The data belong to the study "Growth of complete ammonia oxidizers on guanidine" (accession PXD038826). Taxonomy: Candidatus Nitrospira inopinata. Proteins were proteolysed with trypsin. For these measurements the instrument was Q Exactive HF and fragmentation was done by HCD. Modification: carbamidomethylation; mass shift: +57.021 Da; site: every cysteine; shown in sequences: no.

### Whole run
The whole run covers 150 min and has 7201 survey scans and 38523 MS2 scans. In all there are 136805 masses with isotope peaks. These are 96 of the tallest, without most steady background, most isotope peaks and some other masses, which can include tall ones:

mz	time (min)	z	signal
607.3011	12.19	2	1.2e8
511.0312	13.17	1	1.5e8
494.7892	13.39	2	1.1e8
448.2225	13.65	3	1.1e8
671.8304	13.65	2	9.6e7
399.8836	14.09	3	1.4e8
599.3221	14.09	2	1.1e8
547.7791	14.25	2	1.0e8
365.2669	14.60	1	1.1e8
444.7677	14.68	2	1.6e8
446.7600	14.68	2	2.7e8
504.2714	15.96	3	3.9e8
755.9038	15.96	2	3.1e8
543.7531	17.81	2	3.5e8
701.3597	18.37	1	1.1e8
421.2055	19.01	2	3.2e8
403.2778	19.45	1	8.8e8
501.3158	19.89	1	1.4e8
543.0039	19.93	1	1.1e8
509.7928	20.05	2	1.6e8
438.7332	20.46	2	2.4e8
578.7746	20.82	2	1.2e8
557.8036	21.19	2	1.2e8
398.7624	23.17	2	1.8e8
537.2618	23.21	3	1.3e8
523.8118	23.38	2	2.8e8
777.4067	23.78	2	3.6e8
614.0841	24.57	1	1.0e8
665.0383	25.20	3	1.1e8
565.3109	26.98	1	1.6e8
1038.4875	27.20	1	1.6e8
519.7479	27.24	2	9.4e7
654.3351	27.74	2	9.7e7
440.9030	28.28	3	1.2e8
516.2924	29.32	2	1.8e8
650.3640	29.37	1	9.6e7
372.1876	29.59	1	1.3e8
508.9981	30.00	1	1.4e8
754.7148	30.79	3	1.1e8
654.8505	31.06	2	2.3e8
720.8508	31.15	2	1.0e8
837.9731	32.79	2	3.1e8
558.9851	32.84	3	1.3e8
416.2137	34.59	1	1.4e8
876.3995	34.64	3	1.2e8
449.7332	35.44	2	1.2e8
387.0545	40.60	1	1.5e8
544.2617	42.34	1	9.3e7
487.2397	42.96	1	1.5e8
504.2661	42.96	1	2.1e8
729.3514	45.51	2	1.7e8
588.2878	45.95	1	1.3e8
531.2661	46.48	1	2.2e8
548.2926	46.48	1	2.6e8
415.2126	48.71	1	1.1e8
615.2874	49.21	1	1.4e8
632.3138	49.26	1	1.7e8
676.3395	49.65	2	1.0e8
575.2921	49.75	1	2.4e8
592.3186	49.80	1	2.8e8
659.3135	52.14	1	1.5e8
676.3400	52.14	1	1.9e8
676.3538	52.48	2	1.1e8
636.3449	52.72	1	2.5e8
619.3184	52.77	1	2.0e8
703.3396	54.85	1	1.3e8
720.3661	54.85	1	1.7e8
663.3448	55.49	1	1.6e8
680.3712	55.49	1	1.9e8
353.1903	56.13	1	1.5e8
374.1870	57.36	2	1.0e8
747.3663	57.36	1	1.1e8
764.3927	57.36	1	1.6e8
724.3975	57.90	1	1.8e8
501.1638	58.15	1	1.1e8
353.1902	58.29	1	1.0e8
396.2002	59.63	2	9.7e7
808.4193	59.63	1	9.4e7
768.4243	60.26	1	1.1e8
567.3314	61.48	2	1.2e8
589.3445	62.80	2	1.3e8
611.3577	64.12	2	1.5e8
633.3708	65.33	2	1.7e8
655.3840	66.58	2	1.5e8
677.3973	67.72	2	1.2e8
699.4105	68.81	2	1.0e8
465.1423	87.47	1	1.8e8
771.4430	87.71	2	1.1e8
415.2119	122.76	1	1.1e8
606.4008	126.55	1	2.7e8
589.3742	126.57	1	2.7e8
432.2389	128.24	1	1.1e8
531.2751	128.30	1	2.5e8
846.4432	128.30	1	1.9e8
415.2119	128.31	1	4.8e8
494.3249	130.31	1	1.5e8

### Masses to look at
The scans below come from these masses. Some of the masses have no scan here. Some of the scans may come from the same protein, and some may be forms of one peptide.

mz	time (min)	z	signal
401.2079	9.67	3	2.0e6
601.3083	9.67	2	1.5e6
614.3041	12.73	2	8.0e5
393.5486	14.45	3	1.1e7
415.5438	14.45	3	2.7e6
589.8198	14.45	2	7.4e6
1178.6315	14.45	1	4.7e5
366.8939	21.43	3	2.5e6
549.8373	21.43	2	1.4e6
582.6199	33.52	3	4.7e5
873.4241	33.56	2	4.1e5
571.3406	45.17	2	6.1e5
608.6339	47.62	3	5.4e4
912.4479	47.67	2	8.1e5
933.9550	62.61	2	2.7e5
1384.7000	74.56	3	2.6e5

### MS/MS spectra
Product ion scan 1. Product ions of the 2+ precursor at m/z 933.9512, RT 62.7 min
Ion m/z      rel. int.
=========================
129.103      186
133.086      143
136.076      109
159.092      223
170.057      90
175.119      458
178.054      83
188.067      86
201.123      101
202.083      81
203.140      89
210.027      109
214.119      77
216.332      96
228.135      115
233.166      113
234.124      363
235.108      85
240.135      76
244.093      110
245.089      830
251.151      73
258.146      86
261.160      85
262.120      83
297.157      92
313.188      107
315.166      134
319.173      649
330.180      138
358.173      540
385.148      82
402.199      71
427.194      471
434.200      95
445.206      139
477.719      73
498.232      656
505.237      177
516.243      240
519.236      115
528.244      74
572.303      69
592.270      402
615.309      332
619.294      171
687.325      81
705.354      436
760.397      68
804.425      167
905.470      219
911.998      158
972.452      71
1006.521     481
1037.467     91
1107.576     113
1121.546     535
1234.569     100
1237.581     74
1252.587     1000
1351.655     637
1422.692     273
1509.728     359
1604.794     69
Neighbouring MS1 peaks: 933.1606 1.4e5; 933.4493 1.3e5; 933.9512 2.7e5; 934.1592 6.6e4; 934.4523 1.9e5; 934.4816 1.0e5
ID: (carb)-SGGLSAVMDTTVLSADGSR
Estimated probability: 0.90
Runners-up: none close
From: Uncharacterized protein (NITINOP_0053, A0A0S4KRL7, Candidatus Nitrospira)
Fragment matches:
175.12 y1+
319.17 y3+
434.20 y4+
505.24 y5+
592.27 y6+
705.35 y7+
804.43 y8+
905.47 y9+
1006.52 y10+
1121.55 y11+
1252.59 y12+
1351.66 y13+
1422.69 y14+
1509.73 y15+
188.07 b2+
245.09 b3+
358.17 b4+
445.21 b5+
516.24 b6+
615.31 b7+
1234.57 y12-H2O+
1604.79 y16-H2O+
170.06 b2-H2O+
427.19 b5-H2O+
498.23 b6-H2O+
330.18 a4+
201.12 internal LS
228.14 internal GGL
240.14 internal GLS-H2O
244.09 internal ADG
258.15 internal GLS
315.17 internal GGLS

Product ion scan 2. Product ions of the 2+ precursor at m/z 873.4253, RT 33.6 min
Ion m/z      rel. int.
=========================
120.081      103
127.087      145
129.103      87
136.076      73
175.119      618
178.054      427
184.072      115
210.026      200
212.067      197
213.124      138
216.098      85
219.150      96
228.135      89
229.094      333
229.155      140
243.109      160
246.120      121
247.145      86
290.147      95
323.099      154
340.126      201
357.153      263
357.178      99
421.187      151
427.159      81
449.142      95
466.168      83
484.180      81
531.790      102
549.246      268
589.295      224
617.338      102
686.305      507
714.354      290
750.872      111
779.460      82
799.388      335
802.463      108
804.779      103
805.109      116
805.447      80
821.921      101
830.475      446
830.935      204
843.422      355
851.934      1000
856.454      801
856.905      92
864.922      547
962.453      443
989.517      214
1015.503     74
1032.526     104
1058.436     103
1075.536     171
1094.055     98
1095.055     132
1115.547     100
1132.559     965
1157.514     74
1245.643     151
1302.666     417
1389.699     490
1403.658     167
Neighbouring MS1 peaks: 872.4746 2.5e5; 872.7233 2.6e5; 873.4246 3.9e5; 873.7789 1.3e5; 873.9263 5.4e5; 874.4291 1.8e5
ID: NNQSGIGLYLHQMDR
Estimated probability: 0.99
Runners-up: none close
From: Uncharacterized protein (NITINOP_0053, A0A0S4KRL7, Candidatus Nitrospira)
Fragment matches:
175.12 y1+
290.15 y2+
421.19 y3+
549.25 y4+
686.31 y5+
799.39 y6+
962.45 y7+
1075.54 y8+
1132.56 y9+
1245.64 y10+
1302.67 y11+
1389.70 y12+
229.09 b2+
357.15 b3+
750.87 y13-NH3++
212.07 b2-NH3+
340.13 b3-NH3+
427.16 b4-NH3+
484.18 b5-NH3+
216.10 internal QS
228.14 internal GIG
243.11 internal NQ
136.08 immonium Y

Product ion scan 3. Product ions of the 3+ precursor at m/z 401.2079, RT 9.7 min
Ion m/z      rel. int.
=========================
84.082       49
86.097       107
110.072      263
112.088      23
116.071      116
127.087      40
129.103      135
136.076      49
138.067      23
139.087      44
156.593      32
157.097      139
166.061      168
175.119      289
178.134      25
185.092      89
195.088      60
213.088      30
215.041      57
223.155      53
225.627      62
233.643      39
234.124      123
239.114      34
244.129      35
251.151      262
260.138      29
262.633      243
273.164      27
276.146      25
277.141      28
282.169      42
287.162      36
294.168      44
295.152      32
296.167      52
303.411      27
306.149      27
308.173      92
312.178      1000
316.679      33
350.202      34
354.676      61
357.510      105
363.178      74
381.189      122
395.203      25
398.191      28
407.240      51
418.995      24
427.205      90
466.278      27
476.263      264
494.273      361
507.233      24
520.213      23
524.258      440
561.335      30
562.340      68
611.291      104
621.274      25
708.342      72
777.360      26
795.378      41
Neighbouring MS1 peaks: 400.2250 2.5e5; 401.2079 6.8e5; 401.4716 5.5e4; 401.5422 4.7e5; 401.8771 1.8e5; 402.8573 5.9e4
ID: IHGVSPSPDHR
Estimated probability: 0.99
Runners-up: none close
From: Uncharacterized protein (NITINOP_0053, A0A0S4KRL7, Candidatus Nitrospira)
Fragment matches:
175.12 y1+
312.18 y2+
156.59 y2++
427.21 y3+
524.26 y4+
262.63 y4++
611.29 y5+
306.15 y5++
708.34 y6+
354.68 y6++
795.38 y7+
398.19 y7++
251.15 b2+
308.17 b3+
407.24 b4+
494.27 b5+
296.17 b6++
294.17 y2-H2O+
295.15 y2-NH3+
507.23 y4-NH3+
777.36 y7-H2O+
476.26 b5-H2O+
287.16 b6-H2O++
223.16 a2+
466.28 a5+
395.20 p-H2O+++
129.10 internal GV-CO
157.10 internal GV
185.09 internal SP
195.09 internal HG
213.09 internal PD
244.13 internal GVS
381.19 internal HGVS
86.10 immonium L/I
110.07 immonium H
112.09 immonium R-NH3

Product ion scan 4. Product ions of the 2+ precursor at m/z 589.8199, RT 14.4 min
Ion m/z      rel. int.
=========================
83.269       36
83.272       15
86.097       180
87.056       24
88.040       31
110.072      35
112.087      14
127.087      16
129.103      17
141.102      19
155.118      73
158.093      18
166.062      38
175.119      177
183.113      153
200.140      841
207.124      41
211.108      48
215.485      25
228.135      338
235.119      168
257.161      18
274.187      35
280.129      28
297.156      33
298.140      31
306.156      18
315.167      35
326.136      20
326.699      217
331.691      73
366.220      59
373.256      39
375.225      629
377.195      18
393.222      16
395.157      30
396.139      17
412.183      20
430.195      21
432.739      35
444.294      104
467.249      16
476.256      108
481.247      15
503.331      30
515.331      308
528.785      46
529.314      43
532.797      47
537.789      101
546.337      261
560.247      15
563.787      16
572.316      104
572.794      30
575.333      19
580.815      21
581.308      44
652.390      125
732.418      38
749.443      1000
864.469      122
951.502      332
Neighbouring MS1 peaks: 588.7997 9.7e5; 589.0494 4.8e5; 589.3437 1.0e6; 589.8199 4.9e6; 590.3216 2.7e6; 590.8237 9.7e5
ID: NLSDPHAAVVR
Estimated probability: 0.99
Runners-up: none close
From: Uncharacterized protein (NITINOP_0053, A0A0S4KRL7, Candidatus Nitrospira)
Fragment matches:
175.12 y1+
274.19 y2+
373.26 y3+
444.29 y4+
515.33 y5+
652.39 y6+
326.70 y6++
749.44 y7+
375.23 y7++
864.47 y8+
432.74 y8++
951.50 y9+
476.26 y9++
532.80 y10++
228.14 b2+
315.17 b3+
430.20 b4+
158.09 y1-NH3+
257.16 y2-NH3+
732.42 y7-NH3+
467.25 y9-H2O++
211.11 b2-NH3+
297.16 b3-H2O+
298.14 b3-NH3+
412.18 b4-H2O+
87.06 a1+
200.14 a2+
580.82 p-H2O++
581.31 p-NH3++
207.12 internal PH-CO
235.12 internal PH
306.16 internal PHA
377.20 internal PHAA
575.33 internal PHAAVV
86.10 immonium L/I
88.04 immonium D
110.07 immonium H
112.09 immonium R-NH3

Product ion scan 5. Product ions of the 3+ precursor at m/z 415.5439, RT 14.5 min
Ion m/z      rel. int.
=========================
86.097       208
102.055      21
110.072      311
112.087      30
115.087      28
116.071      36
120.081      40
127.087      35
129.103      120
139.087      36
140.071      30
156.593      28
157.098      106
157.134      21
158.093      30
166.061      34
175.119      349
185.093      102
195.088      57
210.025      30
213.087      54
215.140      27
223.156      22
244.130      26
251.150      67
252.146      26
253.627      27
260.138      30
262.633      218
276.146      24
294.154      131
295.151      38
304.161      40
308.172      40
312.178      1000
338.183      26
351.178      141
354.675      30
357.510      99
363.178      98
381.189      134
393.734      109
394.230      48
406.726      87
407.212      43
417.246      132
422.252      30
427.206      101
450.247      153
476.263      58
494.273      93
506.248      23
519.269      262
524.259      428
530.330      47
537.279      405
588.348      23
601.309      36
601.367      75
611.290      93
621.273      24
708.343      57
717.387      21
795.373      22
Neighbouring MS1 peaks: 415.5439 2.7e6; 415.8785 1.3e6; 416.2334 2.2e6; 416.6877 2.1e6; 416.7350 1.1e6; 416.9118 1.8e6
Against scan 3, the neutral mass is about 43.01 Da heavier. Recurring here: that scan's y2++, y3+, y4+, y4++, y5+, y6+, y6++ and y7+. Moved by the same mass: that scan's b2+ to 294.15, b3+ to 351.18, b4+ to 450.25, b5+ to 537.28.
ID: (carb)-IHGVSPSPDHR
Estimated probability: 0.90
Runners-up: none close
From: Uncharacterized protein (NITINOP_0053, A0A0S4KRL7, Candidatus Nitrospira)
Fragment matches:
175.12 y1+
312.18 y2+
156.59 y2++
427.21 y3+
524.26 y4+
262.63 y4++
611.29 y5+
708.34 y6+
354.68 y6++
795.37 y7+
157.10 b1+
294.15 b2+
351.18 b3+
450.25 b4+
537.28 b5+
158.09 y1-NH3+
295.15 y2-NH3+
506.25 y4-H2O+
253.63 y4-H2O++
276.15 b2-H2O+
519.27 b5-H2O+
260.14 b5-H2O++
129.10 a1+
422.25 a4+
185.09 internal SP
195.09 internal HG
213.09 internal PD
244.13 internal GVS
381.19 internal HGVS
86.10 immonium L/I
110.07 immonium H
112.09 immonium R-NH3

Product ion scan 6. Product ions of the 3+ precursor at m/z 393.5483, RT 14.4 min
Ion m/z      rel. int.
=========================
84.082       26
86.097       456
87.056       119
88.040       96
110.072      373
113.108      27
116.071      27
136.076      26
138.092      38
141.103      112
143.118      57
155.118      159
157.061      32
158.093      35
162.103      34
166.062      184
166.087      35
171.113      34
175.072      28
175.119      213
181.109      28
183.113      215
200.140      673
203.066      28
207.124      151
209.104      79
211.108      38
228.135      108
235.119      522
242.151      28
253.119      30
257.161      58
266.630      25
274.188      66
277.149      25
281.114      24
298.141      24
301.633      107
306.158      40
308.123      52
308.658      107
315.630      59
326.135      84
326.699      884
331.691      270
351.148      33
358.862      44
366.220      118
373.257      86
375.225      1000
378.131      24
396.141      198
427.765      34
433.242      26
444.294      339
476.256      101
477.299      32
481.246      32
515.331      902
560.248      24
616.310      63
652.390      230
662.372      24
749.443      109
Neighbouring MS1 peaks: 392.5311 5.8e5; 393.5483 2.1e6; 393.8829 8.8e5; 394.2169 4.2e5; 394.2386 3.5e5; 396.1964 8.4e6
The same neutral mass as scan 4, at another charge and at about the same time. Recurring here: scan 4's y3+, y4+, y5+, y6+, y6++, y7+, y7++ and y9++.
ID: NLSDPHAAVVR
Estimated probability: 0.99
Runners-up: none close
From: Uncharacterized protein (NITINOP_0053, A0A0S4KRL7, Candidatus Nitrospira)
Fragment matches:
175.12 y1+
274.19 y2+
373.26 y3+
444.29 y4+
515.33 y5+
652.39 y6+
326.70 y6++
749.44 y7+
375.23 y7++
476.26 y9++
228.14 b2+
158.09 y1-NH3+
257.16 y2-NH3+
211.11 b2-NH3+
298.14 b3-NH3+
87.06 a1+
200.14 a2+
143.12 internal AV-CO
171.11 internal AV
175.07 internal SD-CO
181.11 internal HA-CO
203.07 internal SD
207.12 internal PH-CO
209.10 internal HA
235.12 internal PH
242.15 internal AAV
306.16 internal PHA
86.10 immonium L/I
88.04 immonium D
110.07 immonium H

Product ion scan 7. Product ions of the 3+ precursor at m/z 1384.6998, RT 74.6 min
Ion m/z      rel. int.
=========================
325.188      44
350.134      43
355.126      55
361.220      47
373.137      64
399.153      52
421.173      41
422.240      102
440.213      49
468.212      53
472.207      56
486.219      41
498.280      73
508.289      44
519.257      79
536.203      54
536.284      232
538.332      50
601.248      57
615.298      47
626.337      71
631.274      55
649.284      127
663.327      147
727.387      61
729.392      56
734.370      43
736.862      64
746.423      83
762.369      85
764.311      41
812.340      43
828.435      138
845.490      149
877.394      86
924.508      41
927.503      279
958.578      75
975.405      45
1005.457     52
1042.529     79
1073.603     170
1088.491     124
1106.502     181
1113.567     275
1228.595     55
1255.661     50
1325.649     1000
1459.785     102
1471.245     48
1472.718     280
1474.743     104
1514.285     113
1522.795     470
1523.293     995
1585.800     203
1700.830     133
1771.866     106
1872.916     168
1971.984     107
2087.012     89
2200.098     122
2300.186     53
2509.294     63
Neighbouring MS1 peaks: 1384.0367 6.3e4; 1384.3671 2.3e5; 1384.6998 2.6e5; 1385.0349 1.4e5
ID: IYEGADLDQTPPINNPLVLDVTADLFPDADVTTGAHVSR with an M+2 precursor
Estimated probability: 0.98
Runners-up: none close
From: Uncharacterized protein (NITINOP_0053, A0A0S4KRL7, Candidatus Nitrospira)
Fragment matches:
361.22 y3+
498.28 y4+
626.34 y6+
727.39 y7+
828.44 y8+
927.50 y9+
1042.53 y10+
1113.57 y11+
1228.60 y12+
1325.65 y13+
663.33 y13++
1472.72 y14+
736.86 y14++
1585.80 y15+
1700.83 y16+
1771.87 y17+
1872.92 y18+
1971.98 y19+
2087.01 y20+
2200.10 y21+
2509.29 y24+
1522.80 y29++
649.28 b6+
762.37 b7+
877.39 b8+
1005.46 b9+
1106.50 b10+
1514.29 y29-NH3++
631.27 b6-H2O+
1088.49 b10-H2O+
734.37 a7+
325.19 internal PIN
350.13 internal YEG
373.14 internal EGAD
399.15 internal PDAD
421.17 internal YEGA
422.24 internal PPIN
472.21 internal DLDQ
536.28 internal PPINN
1523.29 y29++ M+1

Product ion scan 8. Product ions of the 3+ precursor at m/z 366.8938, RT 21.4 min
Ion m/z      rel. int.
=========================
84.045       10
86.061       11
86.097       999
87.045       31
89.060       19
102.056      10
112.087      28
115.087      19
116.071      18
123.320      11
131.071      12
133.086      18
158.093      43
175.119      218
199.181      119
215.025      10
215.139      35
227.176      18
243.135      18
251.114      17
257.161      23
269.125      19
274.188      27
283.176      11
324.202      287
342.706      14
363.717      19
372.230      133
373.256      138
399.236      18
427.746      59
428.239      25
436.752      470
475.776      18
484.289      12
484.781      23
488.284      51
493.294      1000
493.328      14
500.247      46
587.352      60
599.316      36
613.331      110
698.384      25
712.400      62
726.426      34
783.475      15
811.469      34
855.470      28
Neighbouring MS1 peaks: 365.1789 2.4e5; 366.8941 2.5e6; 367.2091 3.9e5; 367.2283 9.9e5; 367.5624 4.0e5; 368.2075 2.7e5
ID: ILERVDVVR
Estimated probability: 0.99
Runners-up: none close
From: Uncharacterized protein (NITINOP_0053, A0A0S4KRL7, Candidatus Nitrospira)
Fragment matches:
175.12 y1+
274.19 y2+
373.26 y3+
488.28 y4+
587.35 y5+
372.23 y6++
436.75 y7++
493.29 y8++
227.18 b2+
158.09 y1-NH3+
257.16 y2-NH3+
855.47 y7-NH3+
427.75 y7-H2O++
428.24 y7-NH3++
484.29 y8-H2O++
484.78 y8-NH3++
199.18 a2+
215.14 internal LE-CO
243.14 internal LE
399.24 internal LER
500.25 internal ERVD
84.05 immonium E-H2O
86.10 immonium L/I
102.06 immonium E
112.09 immonium R-NH3

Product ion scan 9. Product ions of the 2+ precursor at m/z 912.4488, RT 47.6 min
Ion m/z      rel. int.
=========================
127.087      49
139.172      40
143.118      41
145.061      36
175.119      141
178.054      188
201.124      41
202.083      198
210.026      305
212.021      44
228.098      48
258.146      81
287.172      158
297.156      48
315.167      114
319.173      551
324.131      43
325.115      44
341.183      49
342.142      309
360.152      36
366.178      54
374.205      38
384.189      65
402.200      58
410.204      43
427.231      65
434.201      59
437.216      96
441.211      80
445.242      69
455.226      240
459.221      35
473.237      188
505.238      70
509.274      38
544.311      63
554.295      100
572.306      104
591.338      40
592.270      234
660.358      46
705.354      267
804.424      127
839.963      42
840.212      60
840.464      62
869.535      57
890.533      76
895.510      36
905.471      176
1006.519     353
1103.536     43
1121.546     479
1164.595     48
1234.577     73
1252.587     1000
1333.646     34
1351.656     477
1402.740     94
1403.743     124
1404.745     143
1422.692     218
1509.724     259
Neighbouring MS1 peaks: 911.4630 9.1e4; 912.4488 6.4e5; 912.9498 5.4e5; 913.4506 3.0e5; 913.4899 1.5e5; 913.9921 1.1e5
Relative to scan 1, this peptide measures about 43.00 Da lighter. Recurring here: scan 1's y8+, y9+, y10+, y11+, y12+, y13+, y14+ and y15+. Moved by the same mass: scan 1's b2+ to 145.06, b3+ to 202.08, b4+ to 315.17, b5+ to 402.20, b6+ to 473.24.
ID: SGGLSAVMDTTVLSADGSR
Estimated probability: 0.99
Runners-up: none close
From: Uncharacterized protein (NITINOP_0053, A0A0S4KRL7, Candidatus Nitrospira)
Fragment matches:
175.12 y1+
319.17 y3+
434.20 y4+
505.24 y5+
592.27 y6+
705.35 y7+
804.42 y8+
905.47 y9+
1006.52 y10+
1121.55 y11+
1252.59 y12+
1351.66 y13+
1422.69 y14+
1509.72 y15+
145.06 b2+
202.08 b3+
315.17 b4+
402.20 b5+
473.24 b6+
572.31 b7+
1103.54 y11-H2O+
1234.58 y12-H2O+
1333.65 y13-H2O+
297.16 b4-H2O+
384.19 b5-H2O+
455.23 b6-H2O+
554.30 b7-H2O+
287.17 a4+
374.21 a5+
445.24 a6+
544.31 a7+
201.12 internal LS
258.15 internal GLS

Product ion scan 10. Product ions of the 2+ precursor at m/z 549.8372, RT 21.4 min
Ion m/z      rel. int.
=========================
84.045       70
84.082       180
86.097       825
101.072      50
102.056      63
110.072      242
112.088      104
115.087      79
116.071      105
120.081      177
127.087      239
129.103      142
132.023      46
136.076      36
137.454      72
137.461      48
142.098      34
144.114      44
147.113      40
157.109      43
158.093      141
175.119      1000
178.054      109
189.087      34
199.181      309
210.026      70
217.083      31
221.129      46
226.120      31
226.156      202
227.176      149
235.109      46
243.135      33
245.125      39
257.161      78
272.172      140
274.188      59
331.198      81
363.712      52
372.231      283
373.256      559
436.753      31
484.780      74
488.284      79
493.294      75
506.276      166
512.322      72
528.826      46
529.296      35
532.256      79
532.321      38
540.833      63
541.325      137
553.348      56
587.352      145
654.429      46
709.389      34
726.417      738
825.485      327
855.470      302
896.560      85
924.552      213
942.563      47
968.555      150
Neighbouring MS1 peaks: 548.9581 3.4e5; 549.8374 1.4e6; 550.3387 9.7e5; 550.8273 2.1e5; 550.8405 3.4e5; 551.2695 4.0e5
The same neutral mass as scan 8, in a different charge state and at about the same time. The peaks in common include that scan's y1+, y2+, y3+, y4+, y5+, y6++, y7++ and y8++.
ID: ILERVDVVR
Estimated probability: 0.99
Runners-up: none close
From: Uncharacterized protein (NITINOP_0053, A0A0S4KRL7, Candidatus Nitrospira)
Fragment matches:
175.12 y1+
274.19 y2+
373.26 y3+
488.28 y4+
587.35 y5+
372.23 y6++
436.75 y7++
493.29 y8++
227.18 b2+
512.32 b4+
726.42 b6+
363.71 b6++
825.49 b7+
924.55 b8+
157.11 y1-H2O+
158.09 y1-NH3+
257.16 y2-NH3+
855.47 y7-NH3+
968.56 y8-NH3+
484.78 y8-NH3++
709.39 b6-NH3+
199.18 a2+
896.56 a8+
540.83 p-H2O++
541.33 p-NH3++
243.14 internal LE
84.05 immonium E-H2O
86.10 immonium L/I
102.06 immonium E
112.09 immonium R-NH3

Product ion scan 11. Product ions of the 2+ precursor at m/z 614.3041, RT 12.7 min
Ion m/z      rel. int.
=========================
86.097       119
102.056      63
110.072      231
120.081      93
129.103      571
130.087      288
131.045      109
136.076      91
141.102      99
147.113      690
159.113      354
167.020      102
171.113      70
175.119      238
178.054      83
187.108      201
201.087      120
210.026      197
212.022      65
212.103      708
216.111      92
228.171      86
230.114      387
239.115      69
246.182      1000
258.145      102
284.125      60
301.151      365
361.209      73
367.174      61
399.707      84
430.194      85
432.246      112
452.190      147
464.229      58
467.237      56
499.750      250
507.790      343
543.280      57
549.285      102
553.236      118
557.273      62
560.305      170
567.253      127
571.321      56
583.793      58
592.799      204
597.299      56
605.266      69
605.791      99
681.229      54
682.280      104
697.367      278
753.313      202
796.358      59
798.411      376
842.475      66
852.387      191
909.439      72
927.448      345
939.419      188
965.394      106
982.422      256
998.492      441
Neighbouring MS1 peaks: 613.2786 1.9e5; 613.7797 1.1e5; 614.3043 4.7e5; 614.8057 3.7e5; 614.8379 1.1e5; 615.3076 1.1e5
ID: (carb)-SVAETHQADVK
Estimated probability: 0.90
Runners-up: none close
From: Alpha/beta hydrolase (NITINOP_0059, A0A0S4KKT2, Candidatus Nitrospira)
Fragment matches:
147.11 y1+
246.18 y2+
361.21 y3+
432.25 y4+
560.31 y5+
697.37 y6+
798.41 y7+
399.71 y7++
927.45 y8+
464.23 y8++
998.49 y9+
499.75 y9++
549.29 y10++
131.05 b1+
230.11 b2+
301.15 b3+
430.19 b4+
796.36 b7+
982.42 b9+
129.10 y1-H2O+
130.09 y1-NH3+
228.17 y2-H2O+
543.28 y5-NH3+
909.44 y8-H2O+
212.10 b2-H2O+
965.39 b9-NH3+
605.79 p-NH3++
171.11 internal VA
201.09 internal AE
239.12 internal TH
367.17 internal THQ
452.19 internal HQAD
102.06 immonium E
110.07 immonium H

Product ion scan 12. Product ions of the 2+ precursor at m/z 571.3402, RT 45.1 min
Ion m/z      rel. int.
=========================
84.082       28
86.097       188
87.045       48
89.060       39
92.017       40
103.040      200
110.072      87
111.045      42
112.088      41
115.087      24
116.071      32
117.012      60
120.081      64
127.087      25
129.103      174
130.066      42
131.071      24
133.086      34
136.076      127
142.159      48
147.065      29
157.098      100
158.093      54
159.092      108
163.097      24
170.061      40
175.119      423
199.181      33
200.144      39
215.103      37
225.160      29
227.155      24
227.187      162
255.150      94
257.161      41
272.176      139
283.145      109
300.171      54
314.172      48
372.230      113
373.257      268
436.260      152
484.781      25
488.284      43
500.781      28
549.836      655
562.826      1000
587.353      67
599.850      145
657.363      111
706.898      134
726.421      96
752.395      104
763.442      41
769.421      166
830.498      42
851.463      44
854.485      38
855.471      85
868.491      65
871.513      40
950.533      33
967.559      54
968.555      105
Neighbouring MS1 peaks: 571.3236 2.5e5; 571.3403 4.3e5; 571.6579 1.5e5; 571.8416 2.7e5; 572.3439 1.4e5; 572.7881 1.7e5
Against scan 10, the neutral mass is about 43.01 Da heavier. Shared peaks include that scan's y1+, y3+, y4+, y5+ and y6++. Moved by the same mass: scan 10's b6+ to 769.42, b7+ to 868.49, b8+ to 967.56.
ID: (carb)-ILERVDVVR
Estimated probability: 0.90
Runners-up: none close
From: Uncharacterized protein (NITINOP_0053, A0A0S4KRL7, Candidatus Nitrospira)
Fragment matches:
175.12 y1+
373.26 y3+
488.28 y4+
587.35 y5+
372.23 y6++
157.10 b1+
769.42 b6+
868.49 b7+
967.56 b8+
158.09 y1-NH3+
257.16 y2-NH3+
726.42 y6-NH3+
854.49 y7-H2O+
855.47 y7-NH3+
968.56 y8-NH3+
484.78 y8-NH3++
752.40 b6-NH3+
851.46 b7-NH3+
950.53 b8-NH3+
129.10 a1+
562.83 p-NH3++
215.10 internal VD
314.17 internal VDV
86.10 immonium L/I
112.09 immonium R-NH3

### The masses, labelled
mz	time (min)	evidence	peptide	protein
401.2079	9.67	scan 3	IHGVSPSPDHR	Uncharacterized protein (A0A0S4KRL7)
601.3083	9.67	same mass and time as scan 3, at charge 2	IHGVSPSPDHR	Uncharacterized protein (A0A0S4KRL7)
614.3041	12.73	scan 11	(carb)-SVAETHQADVK	Alpha/beta hydrolase (A0A0S4KKT2)
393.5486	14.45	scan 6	NLSDPHAAVVR	Uncharacterized protein (A0A0S4KRL7)
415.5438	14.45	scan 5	(carb)-IHGVSPSPDHR	Uncharacterized protein (A0A0S4KRL7)
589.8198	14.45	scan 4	NLSDPHAAVVR	Uncharacterized protein (A0A0S4KRL7)
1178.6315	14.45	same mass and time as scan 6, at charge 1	NLSDPHAAVVR	Uncharacterized protein (A0A0S4KRL7)
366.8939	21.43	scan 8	ILERVDVVR	Uncharacterized protein (A0A0S4KRL7)
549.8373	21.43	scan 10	ILERVDVVR	Uncharacterized protein (A0A0S4KRL7)
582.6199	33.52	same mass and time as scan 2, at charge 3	NNQSGIGLYLHQMDR	Uncharacterized protein (A0A0S4KRL7)
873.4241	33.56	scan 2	NNQSGIGLYLHQMDR	Uncharacterized protein (A0A0S4KRL7)
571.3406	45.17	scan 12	(carb)-ILERVDVVR	Uncharacterized protein (A0A0S4KRL7)
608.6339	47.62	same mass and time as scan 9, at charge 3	SGGLSAVMDTTVLSADGSR	Uncharacterized protein (A0A0S4KRL7)
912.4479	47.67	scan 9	SGGLSAVMDTTVLSADGSR	Uncharacterized protein (A0A0S4KRL7)
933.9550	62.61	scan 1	(carb)-SGGLSAVMDTTVLSADGSR	Uncharacterized protein (A0A0S4KRL7)
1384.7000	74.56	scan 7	IYEGADLDQTPPINNPLVLDVTADLFPDADVTTGAHVSR with an M+2 precursor	Uncharacterized protein (A0A0S4KRL7)

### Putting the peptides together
- Scans 1, 2, 3, 4, 5, 6, 7, 8, 9, 10 and 12: 6 peptides of Uncharacterized protein (NITINOP_0053, A0A0S4KRL7, Candidatus Nitrospira). These scans cover residues 69-118, 176-184, 384-398 and 495-524 of its 541 residues.